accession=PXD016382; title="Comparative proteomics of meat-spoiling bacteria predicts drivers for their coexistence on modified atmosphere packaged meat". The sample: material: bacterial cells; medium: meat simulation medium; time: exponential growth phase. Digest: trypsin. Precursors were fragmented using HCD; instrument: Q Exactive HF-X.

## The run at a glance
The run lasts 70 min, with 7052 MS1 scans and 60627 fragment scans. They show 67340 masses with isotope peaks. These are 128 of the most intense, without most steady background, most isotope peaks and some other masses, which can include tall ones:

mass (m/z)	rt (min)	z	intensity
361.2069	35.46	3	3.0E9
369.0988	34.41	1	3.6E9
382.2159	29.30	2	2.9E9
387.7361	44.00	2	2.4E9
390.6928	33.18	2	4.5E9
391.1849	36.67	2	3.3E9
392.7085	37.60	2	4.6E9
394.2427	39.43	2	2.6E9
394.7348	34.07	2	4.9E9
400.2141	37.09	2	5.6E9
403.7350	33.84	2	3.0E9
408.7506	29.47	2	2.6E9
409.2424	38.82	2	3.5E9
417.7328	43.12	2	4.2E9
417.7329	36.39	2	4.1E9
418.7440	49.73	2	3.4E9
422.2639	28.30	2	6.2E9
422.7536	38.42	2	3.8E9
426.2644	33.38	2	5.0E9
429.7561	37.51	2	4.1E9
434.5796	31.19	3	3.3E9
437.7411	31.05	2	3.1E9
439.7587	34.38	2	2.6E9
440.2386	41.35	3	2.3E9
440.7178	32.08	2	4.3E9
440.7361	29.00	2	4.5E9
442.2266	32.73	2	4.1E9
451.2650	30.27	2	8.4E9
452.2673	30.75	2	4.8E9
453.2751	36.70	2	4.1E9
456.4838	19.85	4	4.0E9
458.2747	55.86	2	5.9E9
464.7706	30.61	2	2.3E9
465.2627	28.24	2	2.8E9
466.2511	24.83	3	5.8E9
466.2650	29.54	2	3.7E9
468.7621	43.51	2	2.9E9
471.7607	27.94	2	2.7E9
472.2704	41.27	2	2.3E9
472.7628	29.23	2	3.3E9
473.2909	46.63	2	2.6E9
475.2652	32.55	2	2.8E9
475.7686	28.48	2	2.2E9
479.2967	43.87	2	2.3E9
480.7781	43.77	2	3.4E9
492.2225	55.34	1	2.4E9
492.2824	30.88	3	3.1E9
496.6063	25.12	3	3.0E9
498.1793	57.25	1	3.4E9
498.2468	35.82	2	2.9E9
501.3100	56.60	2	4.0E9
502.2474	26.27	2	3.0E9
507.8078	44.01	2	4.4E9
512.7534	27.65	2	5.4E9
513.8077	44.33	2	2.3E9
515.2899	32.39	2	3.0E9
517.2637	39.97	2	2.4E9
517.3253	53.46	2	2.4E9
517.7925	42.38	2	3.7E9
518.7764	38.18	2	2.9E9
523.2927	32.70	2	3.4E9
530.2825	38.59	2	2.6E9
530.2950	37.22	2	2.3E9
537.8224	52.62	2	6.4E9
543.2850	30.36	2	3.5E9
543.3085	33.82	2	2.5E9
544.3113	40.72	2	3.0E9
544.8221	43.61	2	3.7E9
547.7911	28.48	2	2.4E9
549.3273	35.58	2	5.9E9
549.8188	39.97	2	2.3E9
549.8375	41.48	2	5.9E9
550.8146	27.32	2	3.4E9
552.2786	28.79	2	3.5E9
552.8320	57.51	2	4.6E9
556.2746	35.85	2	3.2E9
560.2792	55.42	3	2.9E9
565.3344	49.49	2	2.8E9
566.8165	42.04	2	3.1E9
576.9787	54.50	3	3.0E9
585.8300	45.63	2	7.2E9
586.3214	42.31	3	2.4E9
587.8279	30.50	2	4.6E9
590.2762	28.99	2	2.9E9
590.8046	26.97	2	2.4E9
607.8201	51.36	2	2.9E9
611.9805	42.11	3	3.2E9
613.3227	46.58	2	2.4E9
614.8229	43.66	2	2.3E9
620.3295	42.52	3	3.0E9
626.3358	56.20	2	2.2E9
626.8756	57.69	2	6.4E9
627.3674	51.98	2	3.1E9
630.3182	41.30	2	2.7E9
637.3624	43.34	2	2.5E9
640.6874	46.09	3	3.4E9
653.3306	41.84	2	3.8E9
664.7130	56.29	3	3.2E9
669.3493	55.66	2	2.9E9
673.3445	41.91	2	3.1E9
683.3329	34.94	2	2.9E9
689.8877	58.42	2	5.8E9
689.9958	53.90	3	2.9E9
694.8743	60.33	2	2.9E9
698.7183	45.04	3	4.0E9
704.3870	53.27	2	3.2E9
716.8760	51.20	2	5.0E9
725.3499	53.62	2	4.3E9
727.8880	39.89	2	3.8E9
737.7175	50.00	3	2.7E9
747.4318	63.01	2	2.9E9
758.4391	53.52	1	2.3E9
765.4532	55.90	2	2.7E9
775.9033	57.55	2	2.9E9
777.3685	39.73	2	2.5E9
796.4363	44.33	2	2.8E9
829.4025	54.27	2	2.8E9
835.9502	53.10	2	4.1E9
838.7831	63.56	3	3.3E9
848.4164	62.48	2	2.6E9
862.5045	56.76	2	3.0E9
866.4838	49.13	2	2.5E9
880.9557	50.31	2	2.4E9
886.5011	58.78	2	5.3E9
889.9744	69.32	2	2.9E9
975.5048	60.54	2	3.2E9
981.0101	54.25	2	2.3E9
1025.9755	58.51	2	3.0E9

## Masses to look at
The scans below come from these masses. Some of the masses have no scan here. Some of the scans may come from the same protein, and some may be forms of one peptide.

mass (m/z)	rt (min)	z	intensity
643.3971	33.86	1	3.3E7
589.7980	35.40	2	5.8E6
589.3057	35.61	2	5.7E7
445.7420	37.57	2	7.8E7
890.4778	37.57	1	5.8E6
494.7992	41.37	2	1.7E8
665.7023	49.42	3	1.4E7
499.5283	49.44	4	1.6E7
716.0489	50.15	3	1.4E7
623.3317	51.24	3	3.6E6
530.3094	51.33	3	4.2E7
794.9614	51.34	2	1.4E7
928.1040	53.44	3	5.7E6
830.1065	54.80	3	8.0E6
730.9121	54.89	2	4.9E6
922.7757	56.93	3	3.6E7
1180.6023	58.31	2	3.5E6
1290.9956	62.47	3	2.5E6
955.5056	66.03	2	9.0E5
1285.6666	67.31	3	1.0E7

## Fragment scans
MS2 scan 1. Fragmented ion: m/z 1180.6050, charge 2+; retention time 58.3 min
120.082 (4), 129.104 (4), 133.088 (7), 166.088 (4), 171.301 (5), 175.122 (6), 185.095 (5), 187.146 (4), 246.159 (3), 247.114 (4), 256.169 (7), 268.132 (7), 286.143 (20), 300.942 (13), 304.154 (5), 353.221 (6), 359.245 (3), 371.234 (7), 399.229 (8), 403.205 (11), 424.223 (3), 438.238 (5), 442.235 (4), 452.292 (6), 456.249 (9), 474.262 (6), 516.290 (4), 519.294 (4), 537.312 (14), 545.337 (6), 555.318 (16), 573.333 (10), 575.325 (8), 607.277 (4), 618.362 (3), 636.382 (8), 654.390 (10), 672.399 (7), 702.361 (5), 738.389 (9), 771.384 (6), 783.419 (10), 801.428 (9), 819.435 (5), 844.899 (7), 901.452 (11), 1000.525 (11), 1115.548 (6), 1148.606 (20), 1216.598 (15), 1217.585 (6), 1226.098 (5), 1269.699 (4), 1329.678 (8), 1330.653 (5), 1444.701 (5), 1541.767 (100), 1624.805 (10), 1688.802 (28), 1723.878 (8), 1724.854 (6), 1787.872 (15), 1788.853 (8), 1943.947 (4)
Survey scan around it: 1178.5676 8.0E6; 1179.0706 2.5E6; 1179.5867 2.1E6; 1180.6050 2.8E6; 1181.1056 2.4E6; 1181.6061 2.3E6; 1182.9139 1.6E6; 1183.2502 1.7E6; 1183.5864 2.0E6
Peptide matches: {"TTTIGVVM(+15.99)PDITDVYYSELAR": "very high"}
What each peak is: 175.12 y(1) | 185.10 b(2)-H2O | 246.16 y(2) | 247.11 internal VM(+15.99) | 256.17 internal GVV | 286.14 b(3)-H2O | 304.15 b(3) | 359.25 y(3) | 371.23 internal TIGV | 399.23 b(4)-H2O | 403.21 internal GVVM(+15.99) | 456.25 b(5)-H2O | 474.26 b(5) | 545.34 a(6) | 555.32 b(6)-H2O | 573.33 b(6) | 575.33 y(5) | 654.39 b(7)-H2O | 672.40 b(7) | 738.39 y(6) | 771.38 y(13) 2+ | 801.43 b(8)-H2O | 819.44 b(8) | 844.90 y(14) 2+ | 901.45 y(7) | 1000.53 y(8) | 1115.55 y(9) | 1148.61 prec-CH4SO 2+ | 1216.60 y(10) | 1329.68 y(11) | 1444.70 y(12) | 1541.77 y(13) | 1624.81 y(14)-CH4SO | 1688.80 y(14) | 1723.88 y(15)-CH4SO | 1787.87 y(15) | 1943.95 y(17)

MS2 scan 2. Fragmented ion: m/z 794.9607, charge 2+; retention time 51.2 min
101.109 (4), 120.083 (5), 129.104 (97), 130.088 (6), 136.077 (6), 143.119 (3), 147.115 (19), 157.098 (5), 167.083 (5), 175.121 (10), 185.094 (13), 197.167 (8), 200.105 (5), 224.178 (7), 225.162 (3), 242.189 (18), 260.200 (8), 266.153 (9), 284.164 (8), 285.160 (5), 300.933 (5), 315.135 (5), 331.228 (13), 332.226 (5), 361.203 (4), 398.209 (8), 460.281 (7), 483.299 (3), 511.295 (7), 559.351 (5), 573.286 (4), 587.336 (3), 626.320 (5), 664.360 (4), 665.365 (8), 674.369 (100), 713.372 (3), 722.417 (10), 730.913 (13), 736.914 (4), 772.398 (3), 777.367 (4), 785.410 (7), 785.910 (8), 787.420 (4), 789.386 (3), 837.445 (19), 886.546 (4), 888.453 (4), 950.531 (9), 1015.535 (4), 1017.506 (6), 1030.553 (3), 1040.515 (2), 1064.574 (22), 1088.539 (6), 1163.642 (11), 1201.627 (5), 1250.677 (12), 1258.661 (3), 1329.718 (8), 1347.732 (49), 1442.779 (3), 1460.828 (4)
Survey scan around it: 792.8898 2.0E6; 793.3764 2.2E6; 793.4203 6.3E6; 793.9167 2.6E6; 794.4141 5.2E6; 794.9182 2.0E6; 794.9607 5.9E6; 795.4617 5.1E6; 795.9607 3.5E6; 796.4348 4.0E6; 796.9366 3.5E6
Peptide matches: {"KLPSVNIDYVEAIK": "very high"}
What each peak is: 101.11 a(1) | 129.10 y(1)-H2O | 130.09 y(1)-NH3 | 136.08 imm. Y | 147.12 y(1) | 157.10 internal PS-CO | 167.08 internal PS-H2O | 185.09 internal PS | 224.18 b(2)-H2O | 225.16 b(2)-NH3 | 242.19 b(2) | 260.20 y(2) | 266.15 internal PSV-H2O | 284.16 internal PSV | 398.21 internal PSVN | 460.28 y(4) | 511.30 internal PSVNI | 559.35 y(5) | 626.32 internal PSVNID | 665.37 b(12) 2+ | 674.37 y(12) 2+ | 722.42 y(6) | 730.91 y(13) 2+ | 837.45 y(7) | 950.53 y(8) | 1064.57 y(9) | 1163.64 y(10) | 1250.68 y(11) | 1329.72 b(12) | 1347.73 y(12) | 1460.83 y(13)

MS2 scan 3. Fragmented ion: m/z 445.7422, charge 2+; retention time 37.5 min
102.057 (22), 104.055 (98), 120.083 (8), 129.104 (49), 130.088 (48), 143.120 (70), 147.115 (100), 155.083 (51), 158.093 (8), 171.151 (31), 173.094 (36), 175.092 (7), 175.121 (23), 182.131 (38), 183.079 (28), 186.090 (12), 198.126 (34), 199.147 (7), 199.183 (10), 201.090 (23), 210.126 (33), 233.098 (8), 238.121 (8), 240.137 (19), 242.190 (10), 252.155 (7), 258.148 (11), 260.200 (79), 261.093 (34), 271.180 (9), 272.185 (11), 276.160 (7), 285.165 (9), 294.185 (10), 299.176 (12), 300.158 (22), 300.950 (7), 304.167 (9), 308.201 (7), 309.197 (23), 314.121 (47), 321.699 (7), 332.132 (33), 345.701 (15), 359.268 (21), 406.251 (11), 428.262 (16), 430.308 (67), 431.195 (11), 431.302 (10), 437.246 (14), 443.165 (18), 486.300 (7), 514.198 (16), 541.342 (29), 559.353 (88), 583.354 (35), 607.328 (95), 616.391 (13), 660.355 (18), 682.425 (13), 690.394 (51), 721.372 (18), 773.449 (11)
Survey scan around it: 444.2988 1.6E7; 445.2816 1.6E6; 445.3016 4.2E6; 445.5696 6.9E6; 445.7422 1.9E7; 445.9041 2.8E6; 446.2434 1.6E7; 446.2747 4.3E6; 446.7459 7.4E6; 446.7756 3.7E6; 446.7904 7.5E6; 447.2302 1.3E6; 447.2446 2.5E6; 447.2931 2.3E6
Peptide matches: {"EAMEAVIK": "high"}
What each peak is: 102.06 a(1) | 104.06 imm. M | 129.10 y(1)-H2O | 130.09 y(1)-NH3 | 147.12 y(1) | 173.09 a(2) | 183.08 b(2)-H2O | 201.09 b(2) | 233.10 internal ME-CO | 242.19 y(2)-H2O | 260.20 y(2) | 261.09 internal ME | 300.16 internal EAV | 314.12 b(3)-H2O | 332.13 b(3) | 345.70 y(6) 2+ | 359.27 y(3) | 430.31 y(4) | 443.17 b(4)-H2O | 514.20 b(5)-H2O | 541.34 y(5)-H2O | 559.35 y(5) | 690.39 y(6)

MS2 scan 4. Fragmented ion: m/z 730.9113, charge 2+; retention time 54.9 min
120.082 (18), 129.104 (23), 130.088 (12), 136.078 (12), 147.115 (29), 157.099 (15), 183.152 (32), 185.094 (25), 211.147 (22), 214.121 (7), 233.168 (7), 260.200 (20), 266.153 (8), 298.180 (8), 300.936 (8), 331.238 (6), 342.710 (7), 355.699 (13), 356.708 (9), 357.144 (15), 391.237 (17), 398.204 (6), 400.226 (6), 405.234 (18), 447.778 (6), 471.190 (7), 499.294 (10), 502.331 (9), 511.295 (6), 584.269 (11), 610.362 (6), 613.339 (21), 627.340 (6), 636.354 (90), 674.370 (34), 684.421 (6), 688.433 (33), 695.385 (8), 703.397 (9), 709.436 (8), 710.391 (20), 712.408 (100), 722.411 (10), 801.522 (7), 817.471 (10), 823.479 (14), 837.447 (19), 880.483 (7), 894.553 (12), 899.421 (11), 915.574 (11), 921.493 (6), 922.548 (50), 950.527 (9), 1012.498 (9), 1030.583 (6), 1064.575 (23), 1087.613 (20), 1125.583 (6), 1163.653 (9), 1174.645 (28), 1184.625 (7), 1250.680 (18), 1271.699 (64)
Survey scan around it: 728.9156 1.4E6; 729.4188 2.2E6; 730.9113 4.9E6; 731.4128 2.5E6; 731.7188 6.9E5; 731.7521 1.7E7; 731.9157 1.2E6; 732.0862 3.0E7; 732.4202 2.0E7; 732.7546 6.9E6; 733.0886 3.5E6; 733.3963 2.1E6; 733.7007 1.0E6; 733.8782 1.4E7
Relative to scan 2, this peptide measures about 128.10 Da lighter. The peaks in common include scan 2's y(2), y(6), y(7), y(8), y(9), y(10), y(11) and y(12) 2+.
Peptide matches: {"LPSVNIDYVEAIK": "very high"}
What each peak is: 129.10 y(1)-H2O | 130.09 y(1)-NH3 | 136.08 imm. Y | 147.12 y(1) | 183.15 a(2) | 211.15 b(2) | 260.20 y(2) | 298.18 b(3) | 331.24 y(3) | 511.30 b(5) | 674.37 y(12) 2+ | 722.41 y(6) | 837.45 y(7) | 950.53 y(8) | 1064.58 y(9) | 1163.65 y(10) | 1250.68 y(11)
Likely co-fragmented peptide: VGDKVNVPLPSGDNISVEILK [z=3] - 157.10 b(2) | 400.23 b(4) | 499.29 b(5) | 502.33 y(4) | 613.34 b(6) | 688.43 y(6) | 712.41 b(7) | 801.52 y(7) | 922.55 b(9) | 1087.61 y(10) | 1174.65 y(11) | 1271.70 y(12)

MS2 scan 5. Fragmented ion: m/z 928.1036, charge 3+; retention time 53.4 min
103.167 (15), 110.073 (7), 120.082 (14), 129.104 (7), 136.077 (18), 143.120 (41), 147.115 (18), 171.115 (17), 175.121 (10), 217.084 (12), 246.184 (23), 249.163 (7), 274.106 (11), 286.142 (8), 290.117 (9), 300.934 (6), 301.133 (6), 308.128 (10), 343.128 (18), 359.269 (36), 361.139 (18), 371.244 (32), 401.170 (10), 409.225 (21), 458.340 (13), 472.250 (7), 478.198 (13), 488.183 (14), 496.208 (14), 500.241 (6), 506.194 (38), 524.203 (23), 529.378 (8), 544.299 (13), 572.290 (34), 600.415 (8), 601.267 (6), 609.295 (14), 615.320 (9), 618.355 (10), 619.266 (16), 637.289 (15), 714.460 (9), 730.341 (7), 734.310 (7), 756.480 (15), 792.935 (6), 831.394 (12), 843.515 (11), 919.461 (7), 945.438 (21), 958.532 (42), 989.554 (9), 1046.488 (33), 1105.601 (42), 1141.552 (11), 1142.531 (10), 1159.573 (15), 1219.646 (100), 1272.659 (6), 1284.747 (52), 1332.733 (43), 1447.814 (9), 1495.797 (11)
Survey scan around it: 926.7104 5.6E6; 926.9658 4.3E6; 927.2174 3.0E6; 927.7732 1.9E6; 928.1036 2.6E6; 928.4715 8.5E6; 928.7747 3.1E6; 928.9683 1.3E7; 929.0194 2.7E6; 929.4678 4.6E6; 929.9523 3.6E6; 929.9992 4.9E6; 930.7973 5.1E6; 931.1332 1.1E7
Peptide matches: {"GIDDVANM(+15.99)YHYDVLLTNTDEDPVR as its M+1 isotope": "moderate", "GIDDVAN(+0.98)M(+15.99)YHYDVLLTNTDEDPVR": "very low"}
What each peak is (top candidate): 110.07 imm. H | 136.08 imm. Y | 143.12 a(2) | 171.12 b(2) | 175.12 y(1) | 286.14 b(3) | 371.24 y(3) | 401.17 b(4) | 500.24 b(5) | 615.32 y(5) | 730.34 y(6) | 831.39 y(7) | 945.44 y(8) | 1046.49 y(9) | 1141.55 y(10)-H2O | 1159.57 y(10) | 1272.66 y(11)

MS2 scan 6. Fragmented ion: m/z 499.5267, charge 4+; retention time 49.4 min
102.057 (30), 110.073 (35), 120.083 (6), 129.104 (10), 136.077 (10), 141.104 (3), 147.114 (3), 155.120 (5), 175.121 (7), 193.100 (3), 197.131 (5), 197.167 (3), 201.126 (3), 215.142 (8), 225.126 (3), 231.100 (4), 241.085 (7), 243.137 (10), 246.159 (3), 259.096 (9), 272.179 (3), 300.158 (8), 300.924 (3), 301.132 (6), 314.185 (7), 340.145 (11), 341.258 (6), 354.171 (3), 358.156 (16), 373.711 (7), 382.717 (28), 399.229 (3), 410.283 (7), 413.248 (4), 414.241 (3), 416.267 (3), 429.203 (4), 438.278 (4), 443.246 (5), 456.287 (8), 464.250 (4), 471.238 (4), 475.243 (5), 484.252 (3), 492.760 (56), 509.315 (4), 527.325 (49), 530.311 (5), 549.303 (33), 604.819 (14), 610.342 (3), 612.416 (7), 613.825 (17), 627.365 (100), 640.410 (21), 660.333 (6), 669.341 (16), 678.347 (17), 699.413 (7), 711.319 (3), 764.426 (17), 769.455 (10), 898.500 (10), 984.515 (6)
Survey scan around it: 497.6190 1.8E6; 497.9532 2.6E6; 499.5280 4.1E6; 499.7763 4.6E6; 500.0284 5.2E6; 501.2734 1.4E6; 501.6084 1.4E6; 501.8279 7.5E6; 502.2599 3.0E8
Peptide matches: {"KVLDAIEELGYHPNAVAR": "very high"}
What each peak is: 102.06 imm. E | 110.07 imm. H | 136.08 imm. Y | 175.12 y(1) | 215.14 internal IE-CO | 225.13 internal IE-H2O | 231.10 internal EE-CO | 241.09 internal EE-H2O | 243.14 internal IE | 246.16 y(2) | 259.10 internal EE | 300.16 internal LDA | 301.13 internal YH | 314.19 y(6) 2+ | 341.26 b(3) | 358.16 internal GYH | 382.72 y(7) 2+ | 399.23 internal VLDA | 413.25 internal LDAI | 416.27 y(4) | 429.20 internal DAIE | 438.28 b(4)-H2O | 456.29 b(4) | 464.25 y(8) 2+ | 471.24 internal LGYH | 484.25 y(9)-NH3 2+ | 492.76 y(9) 2+ | 509.32 b(5)-H2O | 527.33 b(5) | 530.31 y(5) | 549.30 y(10) 2+ | 604.82 y(11)-H2O 2+ | 610.34 y(6)-NH3 | 612.42 a(6) | 613.83 y(11) 2+ | 627.37 y(6) | 640.41 b(6) | 669.34 y(12)-H2O 2+ | 678.35 y(12) 2+ | 764.43 y(7) | 769.46 b(7) | 898.50 b(8) | 984.52 y(9)

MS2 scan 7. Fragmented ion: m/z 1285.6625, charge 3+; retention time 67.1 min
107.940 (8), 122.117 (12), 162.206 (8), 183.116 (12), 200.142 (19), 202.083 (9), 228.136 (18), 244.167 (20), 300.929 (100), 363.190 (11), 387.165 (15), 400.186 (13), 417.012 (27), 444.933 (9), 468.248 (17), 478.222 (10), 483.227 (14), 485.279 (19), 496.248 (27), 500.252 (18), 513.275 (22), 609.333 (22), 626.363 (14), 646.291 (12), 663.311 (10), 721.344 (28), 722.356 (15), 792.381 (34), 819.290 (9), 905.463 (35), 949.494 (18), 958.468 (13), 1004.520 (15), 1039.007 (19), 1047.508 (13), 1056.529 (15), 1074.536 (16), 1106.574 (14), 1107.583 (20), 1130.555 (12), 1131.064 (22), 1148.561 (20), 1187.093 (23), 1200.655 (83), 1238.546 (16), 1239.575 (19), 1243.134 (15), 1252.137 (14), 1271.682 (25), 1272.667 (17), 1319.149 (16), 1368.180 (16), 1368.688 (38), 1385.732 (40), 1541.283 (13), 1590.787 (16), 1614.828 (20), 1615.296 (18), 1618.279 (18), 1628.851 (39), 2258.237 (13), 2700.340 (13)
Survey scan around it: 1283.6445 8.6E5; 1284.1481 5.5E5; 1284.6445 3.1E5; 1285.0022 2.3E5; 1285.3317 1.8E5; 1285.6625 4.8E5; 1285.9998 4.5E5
Peptide matches: {"QVDGIIFMGNELDHEVVN(+0.98)TISGVNAPVVLAGSVDSEK as its M+1 isotope": "low", "QVDGIIFMGN(+0.98)ELDHEVVNTISGVNAPVVLAGSVDSEK as its M+1 isotope": "low"}
What each peak is (top candidate): 200.14 a(2) | 228.14 b(2) | 363.19 y(3) | 400.19 b(4) | 478.22 y(4) | 485.28 a(5) | 496.25 b(5)-NH3 | 513.28 b(5) | 609.33 b(6)-NH3 | 626.36 b(6) | 721.34 y(7) | 792.38 y(8) | 905.46 y(9) | 1004.52 y(10) | 1148.56 b(21)-NH3 2+ | 1200.66 y(12) | 1271.68 y(13) | 1319.15 b(25)-NH3 2+ | 1368.69 y(14)-NH3 | 1385.73 y(14) | 1541.28 y(30) 2+ | 1614.83 y(31) 2+ | 1628.85 y(17)

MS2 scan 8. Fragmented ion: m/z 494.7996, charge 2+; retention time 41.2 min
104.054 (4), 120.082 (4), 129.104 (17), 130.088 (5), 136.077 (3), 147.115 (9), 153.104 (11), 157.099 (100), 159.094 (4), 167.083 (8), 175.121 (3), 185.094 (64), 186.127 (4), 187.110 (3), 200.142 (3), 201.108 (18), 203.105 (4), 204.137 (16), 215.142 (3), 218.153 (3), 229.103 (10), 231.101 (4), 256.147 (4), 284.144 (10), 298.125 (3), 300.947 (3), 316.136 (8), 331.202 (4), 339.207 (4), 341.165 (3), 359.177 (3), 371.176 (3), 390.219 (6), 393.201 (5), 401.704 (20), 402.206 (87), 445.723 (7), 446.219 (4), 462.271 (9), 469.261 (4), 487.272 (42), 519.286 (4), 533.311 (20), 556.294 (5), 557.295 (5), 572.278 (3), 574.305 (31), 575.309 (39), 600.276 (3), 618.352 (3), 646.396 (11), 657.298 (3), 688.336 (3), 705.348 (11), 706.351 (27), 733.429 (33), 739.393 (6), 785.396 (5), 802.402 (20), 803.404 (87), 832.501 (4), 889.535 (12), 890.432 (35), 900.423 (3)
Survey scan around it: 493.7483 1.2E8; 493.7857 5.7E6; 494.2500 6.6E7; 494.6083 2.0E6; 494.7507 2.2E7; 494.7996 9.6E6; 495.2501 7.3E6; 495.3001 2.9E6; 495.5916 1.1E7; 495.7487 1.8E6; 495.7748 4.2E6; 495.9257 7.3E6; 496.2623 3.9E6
Peptide matches: {"VGVSLATVSR": "very high"}
What each peak is: 129.10 a(2) | 157.10 b(2) | 175.12 y(1) | 462.27 y(4) | 533.31 y(5) | 646.40 y(6) | 733.43 y(7) | 832.50 y(8)

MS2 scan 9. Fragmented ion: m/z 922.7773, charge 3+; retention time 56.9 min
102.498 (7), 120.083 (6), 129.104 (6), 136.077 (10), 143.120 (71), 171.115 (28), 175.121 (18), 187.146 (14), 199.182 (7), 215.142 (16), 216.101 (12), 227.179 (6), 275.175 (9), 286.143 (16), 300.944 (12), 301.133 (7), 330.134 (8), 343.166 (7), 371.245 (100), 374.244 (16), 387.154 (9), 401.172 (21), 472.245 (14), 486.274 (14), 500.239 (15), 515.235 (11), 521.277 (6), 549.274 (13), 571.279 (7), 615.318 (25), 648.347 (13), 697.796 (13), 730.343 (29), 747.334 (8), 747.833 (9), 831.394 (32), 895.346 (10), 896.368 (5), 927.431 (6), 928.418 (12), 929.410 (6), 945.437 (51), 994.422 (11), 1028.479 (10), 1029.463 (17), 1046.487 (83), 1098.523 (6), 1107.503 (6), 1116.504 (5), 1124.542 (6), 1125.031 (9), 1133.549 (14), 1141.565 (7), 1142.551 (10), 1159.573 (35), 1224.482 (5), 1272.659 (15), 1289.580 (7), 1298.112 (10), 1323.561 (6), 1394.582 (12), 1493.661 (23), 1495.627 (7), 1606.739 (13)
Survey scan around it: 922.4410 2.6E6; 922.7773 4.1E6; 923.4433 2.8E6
Peptide matches: {"GIDDVANMYHYDVLLTNTDEDPVR as its M+1 isotope": "very high"}
What each peak is: 136.08 imm. Y | 143.12 a(2) | 171.12 b(2) | 175.12 y(1) | 187.15 internal LT-CO | 199.18 internal LL-CO | 215.14 internal LT | 216.10 internal TN | 227.18 internal LL | 286.14 b(3) | 301.13 internal YH | 330.13 internal DDV | 371.25 y(3) | 401.17 b(4) | 472.25 a(5) | 486.27 y(4) | 500.24 b(5) | 515.24 y(9)-NH3 2+ | 571.28 b(6) | 615.32 y(5) | 697.80 b(12) 2+ | 730.34 y(6) | 747.33 b(13) 2+ | 747.83 b(13) 2+ 13C | 831.39 y(7) | 927.43 y(8)-H2O | 928.42 y(8)-NH3 | 945.44 y(8) | 1028.48 y(9)-H2O | 1029.46 y(9)-NH3 | 1046.49 y(9) | 1124.54 y(19)-H2O 2+ | 1125.03 y(19)-NH3 2+ | 1133.55 y(19) 2+ | 1141.57 y(10)-H2O | 1142.55 y(10)-NH3 | 1159.57 y(10) | 1272.66 y(11) | 1289.58 y(22)-NH3 2+ | 1298.11 y(22) 2+ | 1394.58 b(12) | 1493.66 b(13) | 1606.74 b(14)

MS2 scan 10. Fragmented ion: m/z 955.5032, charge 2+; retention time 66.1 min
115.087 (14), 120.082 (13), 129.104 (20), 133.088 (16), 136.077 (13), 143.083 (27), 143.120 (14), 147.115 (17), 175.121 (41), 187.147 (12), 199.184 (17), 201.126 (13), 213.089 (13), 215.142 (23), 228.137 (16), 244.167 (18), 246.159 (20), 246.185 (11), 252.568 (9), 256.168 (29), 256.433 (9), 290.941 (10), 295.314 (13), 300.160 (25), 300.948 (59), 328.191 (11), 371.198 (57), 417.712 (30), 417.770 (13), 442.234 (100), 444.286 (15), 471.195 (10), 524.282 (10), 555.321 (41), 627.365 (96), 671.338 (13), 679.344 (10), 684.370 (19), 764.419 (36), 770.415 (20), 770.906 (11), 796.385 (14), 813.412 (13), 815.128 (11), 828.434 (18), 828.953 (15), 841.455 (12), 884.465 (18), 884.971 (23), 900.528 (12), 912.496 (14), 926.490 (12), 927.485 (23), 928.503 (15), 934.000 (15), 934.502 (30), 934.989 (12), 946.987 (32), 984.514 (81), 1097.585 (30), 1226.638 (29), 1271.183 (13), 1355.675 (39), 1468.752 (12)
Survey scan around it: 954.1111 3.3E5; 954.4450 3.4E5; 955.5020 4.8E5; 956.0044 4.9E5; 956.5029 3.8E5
Relative to scan 6, the neutral mass is about 85.09 Da lighter. The peaks in common include that scan's y(1), y(2), y(6), y(7) and y(9). Shifted by that mass: scan 6's b(3) to 256.17 (b(2) here), b(4) to 371.20 (b(3) here), b(5) to 442.23 (b(4) here), b(6) to 555.32 (b(5) here), b(7) to 684.37 (b(6) here).
Peptide matches: {"(+43.01)-VLDAIEELGYHPNAVAR": "high"}
What each peak is: 115.09 a(1) | 136.08 imm. Y | 143.08 b(1) | 175.12 y(1) | 246.16 y(2) | 256.17 b(2) | 300.16 internal LDA | 371.20 b(3) | 442.23 b(4) | 555.32 b(5) | 627.37 y(6) | 684.37 b(6) | 764.42 y(7) | 770.42 y(14) 2+ | 813.41 b(7) | 884.47 y(16) 2+ | 884.97 y(16) 2+ 13C | 926.49 b(8) | 927.49 y(8) | 946.99 prec-NH3 2+ | 984.51 y(9) | 1097.59 y(10) | 1226.64 y(11) | 1355.68 y(12) | 1468.75 y(13)

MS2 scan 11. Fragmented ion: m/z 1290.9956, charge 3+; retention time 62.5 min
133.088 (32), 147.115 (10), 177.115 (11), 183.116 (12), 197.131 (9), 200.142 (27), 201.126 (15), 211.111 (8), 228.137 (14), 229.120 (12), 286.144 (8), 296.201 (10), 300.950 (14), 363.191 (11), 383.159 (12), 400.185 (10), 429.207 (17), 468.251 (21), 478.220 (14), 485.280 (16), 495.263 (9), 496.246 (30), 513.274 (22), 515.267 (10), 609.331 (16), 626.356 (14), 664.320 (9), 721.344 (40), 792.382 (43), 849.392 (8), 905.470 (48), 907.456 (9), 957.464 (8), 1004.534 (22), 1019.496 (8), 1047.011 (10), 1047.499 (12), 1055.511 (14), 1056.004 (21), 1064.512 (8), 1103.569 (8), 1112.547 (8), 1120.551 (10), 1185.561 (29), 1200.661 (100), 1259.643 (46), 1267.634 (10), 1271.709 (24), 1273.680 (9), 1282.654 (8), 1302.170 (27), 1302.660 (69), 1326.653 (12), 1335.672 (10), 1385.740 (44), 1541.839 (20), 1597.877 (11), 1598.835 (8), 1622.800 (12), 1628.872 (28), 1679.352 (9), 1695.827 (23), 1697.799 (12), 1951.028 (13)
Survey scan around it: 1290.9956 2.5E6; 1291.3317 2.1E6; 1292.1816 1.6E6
Peptide matches: {"QVDGIIFM(+15.99)GN(+0.98)ELDHEVVNTISGVNAPVVLAGSVDSEK as its M+1 isotope": "moderate", "QVDGIIFM(+15.99)GNELDHEVVN(+0.98)TISGVNAPVVLAGSVDSEK as its M+1 isotope": "very low"}
What each peak is (top candidate): 147.12 y(1) | 183.12 internal IS-H2O | 197.13 internal PV | 200.14 a(2) | 201.13 internal IS | 211.11 b(2)-NH3 | 228.14 b(2) | 229.12 internal LD | 286.14 internal DGI | 296.20 internal PVV | 363.19 y(3) | 383.16 b(4)-NH3 | 400.19 b(4) | 478.22 y(4) | 485.28 a(5) | 495.26 b(5)-H2O | 496.25 b(5)-NH3 | 513.27 b(5) | 609.33 b(6)-NH3 | 626.36 b(6) | 664.32 y(6) | 721.34 y(7) | 792.38 y(8) | 849.39 b(15)-H2O 2+ | 905.47 y(9) | 957.46 b(17) 2+ | 1004.53 y(10) | 1056.00 b(19)-H2O 2+ | 1112.55 b(20)-H2O 2+ | 1200.66 y(12) | 1259.64 y(25)-H2O 2+ | 1271.71 y(13) | 1326.65 b(25)-H2O 2+ | 1335.67 b(25) 2+ | 1385.74 y(14) | 1541.84 y(16) | 1622.80 y(31) 2+ | 1628.87 y(17) | 1679.35 y(32) 2+

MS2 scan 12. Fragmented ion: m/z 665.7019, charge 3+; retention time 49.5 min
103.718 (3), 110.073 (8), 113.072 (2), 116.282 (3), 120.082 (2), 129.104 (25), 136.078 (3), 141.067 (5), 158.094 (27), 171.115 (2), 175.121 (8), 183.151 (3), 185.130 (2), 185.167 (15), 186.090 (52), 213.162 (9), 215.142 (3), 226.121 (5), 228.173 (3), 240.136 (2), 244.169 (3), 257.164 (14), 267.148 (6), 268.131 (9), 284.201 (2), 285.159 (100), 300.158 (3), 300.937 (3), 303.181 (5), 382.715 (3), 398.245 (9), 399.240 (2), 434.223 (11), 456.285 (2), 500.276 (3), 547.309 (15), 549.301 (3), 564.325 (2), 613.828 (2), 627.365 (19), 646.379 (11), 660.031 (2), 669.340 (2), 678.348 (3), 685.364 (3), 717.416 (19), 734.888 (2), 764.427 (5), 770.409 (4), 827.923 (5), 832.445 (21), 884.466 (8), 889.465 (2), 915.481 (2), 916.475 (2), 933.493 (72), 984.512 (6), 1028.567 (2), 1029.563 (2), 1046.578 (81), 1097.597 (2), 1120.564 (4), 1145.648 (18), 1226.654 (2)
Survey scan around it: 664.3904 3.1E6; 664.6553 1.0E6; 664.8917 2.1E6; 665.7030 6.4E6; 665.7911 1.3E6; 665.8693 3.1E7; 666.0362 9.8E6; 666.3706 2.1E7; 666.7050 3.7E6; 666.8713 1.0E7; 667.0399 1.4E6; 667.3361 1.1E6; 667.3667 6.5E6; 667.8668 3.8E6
The same neutral mass as scan 6, at another charge and at about the same time. The peaks in common include scan 6's y(1), y(6), y(7), y(7) 2+, y(9), y(10) 2+, y(11) 2+ and y(12) 2+.
Peptide matches: {"KVLDAIEELGYHPNAVAR": "very high"}
What each peak is: 110.07 imm. H | 136.08 imm. Y | 158.09 y(1)-NH3 | 175.12 y(1) | 228.17 b(2) | 382.72 y(7) 2+ | 399.24 y(4)-NH3 | 456.29 b(4) | 549.30 y(10) 2+ | 613.83 y(11) 2+ | 627.37 y(6) | 660.03 prec-NH3 3+ | 669.34 y(12)-H2O 2+ | 678.35 y(12) 2+ | 734.89 y(13) 2+ | 764.43 y(7) | 770.41 y(14) 2+ | 827.92 y(15) 2+ | 884.47 y(16) 2+ | 984.51 y(9) | 1097.60 y(10)

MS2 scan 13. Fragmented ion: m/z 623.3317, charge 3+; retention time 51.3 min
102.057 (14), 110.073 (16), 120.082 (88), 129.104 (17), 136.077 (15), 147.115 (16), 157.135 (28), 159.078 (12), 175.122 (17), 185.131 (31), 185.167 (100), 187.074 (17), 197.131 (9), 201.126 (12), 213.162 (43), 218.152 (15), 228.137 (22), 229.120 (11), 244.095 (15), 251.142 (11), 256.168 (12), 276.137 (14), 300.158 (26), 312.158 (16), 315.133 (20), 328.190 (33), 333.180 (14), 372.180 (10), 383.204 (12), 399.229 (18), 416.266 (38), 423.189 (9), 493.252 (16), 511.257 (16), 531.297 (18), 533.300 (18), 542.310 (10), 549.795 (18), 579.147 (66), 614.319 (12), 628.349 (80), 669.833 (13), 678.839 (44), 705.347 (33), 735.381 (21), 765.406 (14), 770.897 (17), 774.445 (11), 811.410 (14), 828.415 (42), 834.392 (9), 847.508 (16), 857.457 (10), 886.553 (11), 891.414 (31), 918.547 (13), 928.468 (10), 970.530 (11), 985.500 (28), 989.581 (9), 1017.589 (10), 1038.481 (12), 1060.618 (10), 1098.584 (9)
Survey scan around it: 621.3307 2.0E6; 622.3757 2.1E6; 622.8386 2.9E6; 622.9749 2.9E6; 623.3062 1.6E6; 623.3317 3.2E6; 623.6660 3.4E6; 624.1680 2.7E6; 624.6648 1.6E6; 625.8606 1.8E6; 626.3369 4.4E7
Peptide matches: {"VLDAIEELGYHPN(+0.98)AVAR": "very high"}
What each peak is: 102.06 imm. E | 110.07 imm. H | 136.08 imm. Y | 157.14 internal AI-CO | 159.08 internal DA-CO | 175.12 y(1) | 185.13 internal AI | 185.17 a(2) | 187.07 internal DA | 201.13 internal LD-CO | 213.16 b(2) | 229.12 internal LD | 300.16 internal LDA | 328.19 b(3) | 372.18 internal IEE | 383.20 y(7) 2+ | 399.23 b(4) | 416.27 y(4) | 493.25 y(9) 2+ | 531.30 y(5) | 549.80 y(10) 2+ | 614.32 y(11) 2+ | 628.35 y(6) | 669.83 y(12)-H2O 2+ | 678.84 y(12) 2+ | 735.38 y(13) 2+ | 765.41 y(7) | 770.90 y(14) 2+ | 828.42 y(15) 2+ | 928.47 y(8) | 985.50 y(9) | 1098.58 y(10)

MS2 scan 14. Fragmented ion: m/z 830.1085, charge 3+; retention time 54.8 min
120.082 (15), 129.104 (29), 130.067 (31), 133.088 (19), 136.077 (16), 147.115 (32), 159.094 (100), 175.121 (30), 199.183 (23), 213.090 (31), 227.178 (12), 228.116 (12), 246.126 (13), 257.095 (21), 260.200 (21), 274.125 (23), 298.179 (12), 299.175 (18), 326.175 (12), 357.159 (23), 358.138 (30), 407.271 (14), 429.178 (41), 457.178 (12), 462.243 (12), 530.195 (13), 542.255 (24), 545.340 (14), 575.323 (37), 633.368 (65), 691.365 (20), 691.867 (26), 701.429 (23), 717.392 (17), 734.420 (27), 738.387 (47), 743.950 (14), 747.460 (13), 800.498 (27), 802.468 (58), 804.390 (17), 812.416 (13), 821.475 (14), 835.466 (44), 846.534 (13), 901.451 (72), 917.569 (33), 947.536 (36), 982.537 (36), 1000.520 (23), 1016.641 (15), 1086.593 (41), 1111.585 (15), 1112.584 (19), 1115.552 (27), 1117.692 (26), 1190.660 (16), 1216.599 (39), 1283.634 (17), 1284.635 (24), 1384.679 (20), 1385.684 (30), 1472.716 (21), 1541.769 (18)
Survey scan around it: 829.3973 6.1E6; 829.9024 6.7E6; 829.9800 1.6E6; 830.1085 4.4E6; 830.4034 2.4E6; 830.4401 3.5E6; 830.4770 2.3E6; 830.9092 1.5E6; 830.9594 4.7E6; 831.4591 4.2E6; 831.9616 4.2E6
Relative to scan 1, this peptide measures about 128.11 Da heavier. Recurring here: scan 1's y(1), y(5), y(6), y(7), y(8), y(9), y(10) and y(13). Shifted by that mass: scan 1's b(6) to 701.43 (b(7) here), b(7) to 800.50 (b(8) here), b(8) to 947.54 (b(9) here).
Peptide matches: {"KTTTIGVVM(+15.99)PDITDVYYSELAR": "high"}
What each peak is: 136.08 imm. Y | 175.12 y(1) | 326.18 internal PDI | 542.26 internal PDITD | 545.34 b(5) | 575.32 y(5) | 701.43 b(7) | 738.39 y(6) | 800.50 b(8) | 901.45 y(7) | 947.54 b(9) | 1000.52 y(8) | 1115.55 y(9) | 1216.60 y(10) | 1541.77 y(13)
Likely co-fragmented peptide: WSTGDEFTTPEFIK [z=2] - 147.12 y(1) | 260.20 y(2) | 407.27 y(3) | 633.37 y(5) | 734.42 y(6) | 835.47 y(7) | 982.54 y(8) | 1111.59 y(9) | 1283.63 y(11) | 1384.68 y(12)

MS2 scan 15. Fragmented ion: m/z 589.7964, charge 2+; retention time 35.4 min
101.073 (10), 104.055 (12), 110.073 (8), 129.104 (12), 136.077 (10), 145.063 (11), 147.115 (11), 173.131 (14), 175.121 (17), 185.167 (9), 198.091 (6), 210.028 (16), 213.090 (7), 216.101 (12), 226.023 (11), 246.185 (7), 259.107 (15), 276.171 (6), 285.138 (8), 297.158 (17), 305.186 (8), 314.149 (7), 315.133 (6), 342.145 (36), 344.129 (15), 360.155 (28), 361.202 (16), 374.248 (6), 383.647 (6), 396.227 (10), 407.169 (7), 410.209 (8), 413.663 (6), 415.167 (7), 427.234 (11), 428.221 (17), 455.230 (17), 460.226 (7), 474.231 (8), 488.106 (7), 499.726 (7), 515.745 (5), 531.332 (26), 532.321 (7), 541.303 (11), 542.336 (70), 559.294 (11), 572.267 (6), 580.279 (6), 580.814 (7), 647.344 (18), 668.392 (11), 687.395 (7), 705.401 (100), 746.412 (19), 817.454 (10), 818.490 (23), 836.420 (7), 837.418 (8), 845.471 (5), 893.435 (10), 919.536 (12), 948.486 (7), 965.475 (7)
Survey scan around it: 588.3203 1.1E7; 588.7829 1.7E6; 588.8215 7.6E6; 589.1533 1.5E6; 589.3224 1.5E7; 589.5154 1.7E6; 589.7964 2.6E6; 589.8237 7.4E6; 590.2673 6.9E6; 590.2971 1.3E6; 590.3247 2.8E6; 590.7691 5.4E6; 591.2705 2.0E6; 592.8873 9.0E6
Peptide matches: {"ETMAVN(+0.98)NLASK": "moderate", "ETMAVNN(+0.98)LASK": "very low"}
What each peak is (top candidate): 104.06 imm. M | 129.10 y(1)-H2O | 147.12 y(1) | 213.09 b(2)-H2O | 305.19 y(3) | 344.13 b(3)-H2O | 415.17 b(4)-H2O | 532.32 y(5) | 647.34 y(6) | 746.41 y(7) | 817.45 y(8) | 948.49 y(9)

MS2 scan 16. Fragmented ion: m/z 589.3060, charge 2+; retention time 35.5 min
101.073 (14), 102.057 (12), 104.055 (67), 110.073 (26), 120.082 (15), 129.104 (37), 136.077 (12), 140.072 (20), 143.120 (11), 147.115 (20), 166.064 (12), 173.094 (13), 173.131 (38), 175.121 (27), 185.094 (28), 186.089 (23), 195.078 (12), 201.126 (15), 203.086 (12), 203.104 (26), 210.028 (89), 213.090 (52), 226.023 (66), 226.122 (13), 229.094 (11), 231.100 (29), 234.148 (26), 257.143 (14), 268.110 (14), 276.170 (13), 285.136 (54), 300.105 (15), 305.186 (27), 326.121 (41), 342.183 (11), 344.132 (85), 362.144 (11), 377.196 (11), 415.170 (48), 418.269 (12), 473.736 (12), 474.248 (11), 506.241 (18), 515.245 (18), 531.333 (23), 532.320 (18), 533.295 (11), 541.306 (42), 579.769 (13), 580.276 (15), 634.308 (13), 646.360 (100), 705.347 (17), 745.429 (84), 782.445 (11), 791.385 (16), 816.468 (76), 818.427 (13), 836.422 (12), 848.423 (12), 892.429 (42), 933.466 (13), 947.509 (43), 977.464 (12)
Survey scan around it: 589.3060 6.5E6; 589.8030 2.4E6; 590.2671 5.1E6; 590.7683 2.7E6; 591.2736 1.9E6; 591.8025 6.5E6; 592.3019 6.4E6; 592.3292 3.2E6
Peptide matches: {"ETMAVNNLASK": "very high"}
What each peak is: 102.06 a(1) | 104.06 imm. M | 129.10 y(1)-H2O | 147.12 y(1) | 203.09 internal MA | 203.10 a(2) | 213.09 b(2)-H2O | 229.09 internal NN | 231.10 b(2) | 234.15 y(2) | 305.19 y(3) | 342.18 internal NNL | 344.13 b(3)-H2O | 362.14 b(3) | 415.17 b(4)-H2O | 418.27 y(4) | 532.32 y(5) | 646.36 y(6) | 745.43 y(7) | 816.47 y(8) | 947.51 y(9)

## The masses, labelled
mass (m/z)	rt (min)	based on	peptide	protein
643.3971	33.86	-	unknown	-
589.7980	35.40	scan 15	ETMAVN(+0.98)NLASK (site uncertain)	ccpA
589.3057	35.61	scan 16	ETMAVNNLASK	ccpA
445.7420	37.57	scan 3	EAMEAVIK	ccpA
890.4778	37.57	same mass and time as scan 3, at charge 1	EAMEAVIK	ccpA
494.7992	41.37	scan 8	VGVSLATVSR	ccpA
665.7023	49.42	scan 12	KVLDAIEELGYHPNAVAR	ccpA
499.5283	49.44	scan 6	KVLDAIEELGYHPNAVAR	ccpA
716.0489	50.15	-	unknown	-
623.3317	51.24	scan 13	VLDAIEELGYHPN(+0.98)AVAR	ccpA
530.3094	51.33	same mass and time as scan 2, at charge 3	KLPSVNIDYVEAIK	ccpA
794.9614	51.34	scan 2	KLPSVNIDYVEAIK	ccpA
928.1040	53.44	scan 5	GIDDVANM(+15.99)YHYDVLLTNTDEDPVR as its M+1 isotope (uncertain)	ccpA
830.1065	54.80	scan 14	KTTTIGVVM(+15.99)PDITDVYYSELAR	ccpA
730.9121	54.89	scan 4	LPSVNIDYVEAIK	ccpA
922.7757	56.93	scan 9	GIDDVANMYHYDVLLTNTDEDPVR as its M+1 isotope	ccpA
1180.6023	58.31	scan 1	TTTIGVVM(+15.99)PDITDVYYSELAR	ccpA
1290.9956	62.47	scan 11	QVDGIIFM(+15.99)GN(+0.98)ELDHEVVNTISGVNAPVVLAGSVDSEK as its M+1 isotope (uncertain)	ccpA
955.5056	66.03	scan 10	(+43.01)-VLDAIEELGYHPNAVAR	ccpA
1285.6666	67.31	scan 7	QVDGIIFMGNELDHEVVN(+0.98)TISGVNAPVVLAGSVDSEK as its M+1 isotope (uncertain)	ccpA

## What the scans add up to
- Scans 1, 2, 3, 4, 5, 6, 7, 8, 9, 10, 11, 12, 13, 14, 15 and 16: 11 peptides of Catabolite control protein A (ccpA, A0AB35G072). These scans cover residues 16-25, 40-57 and 63-178 of its 335 residues.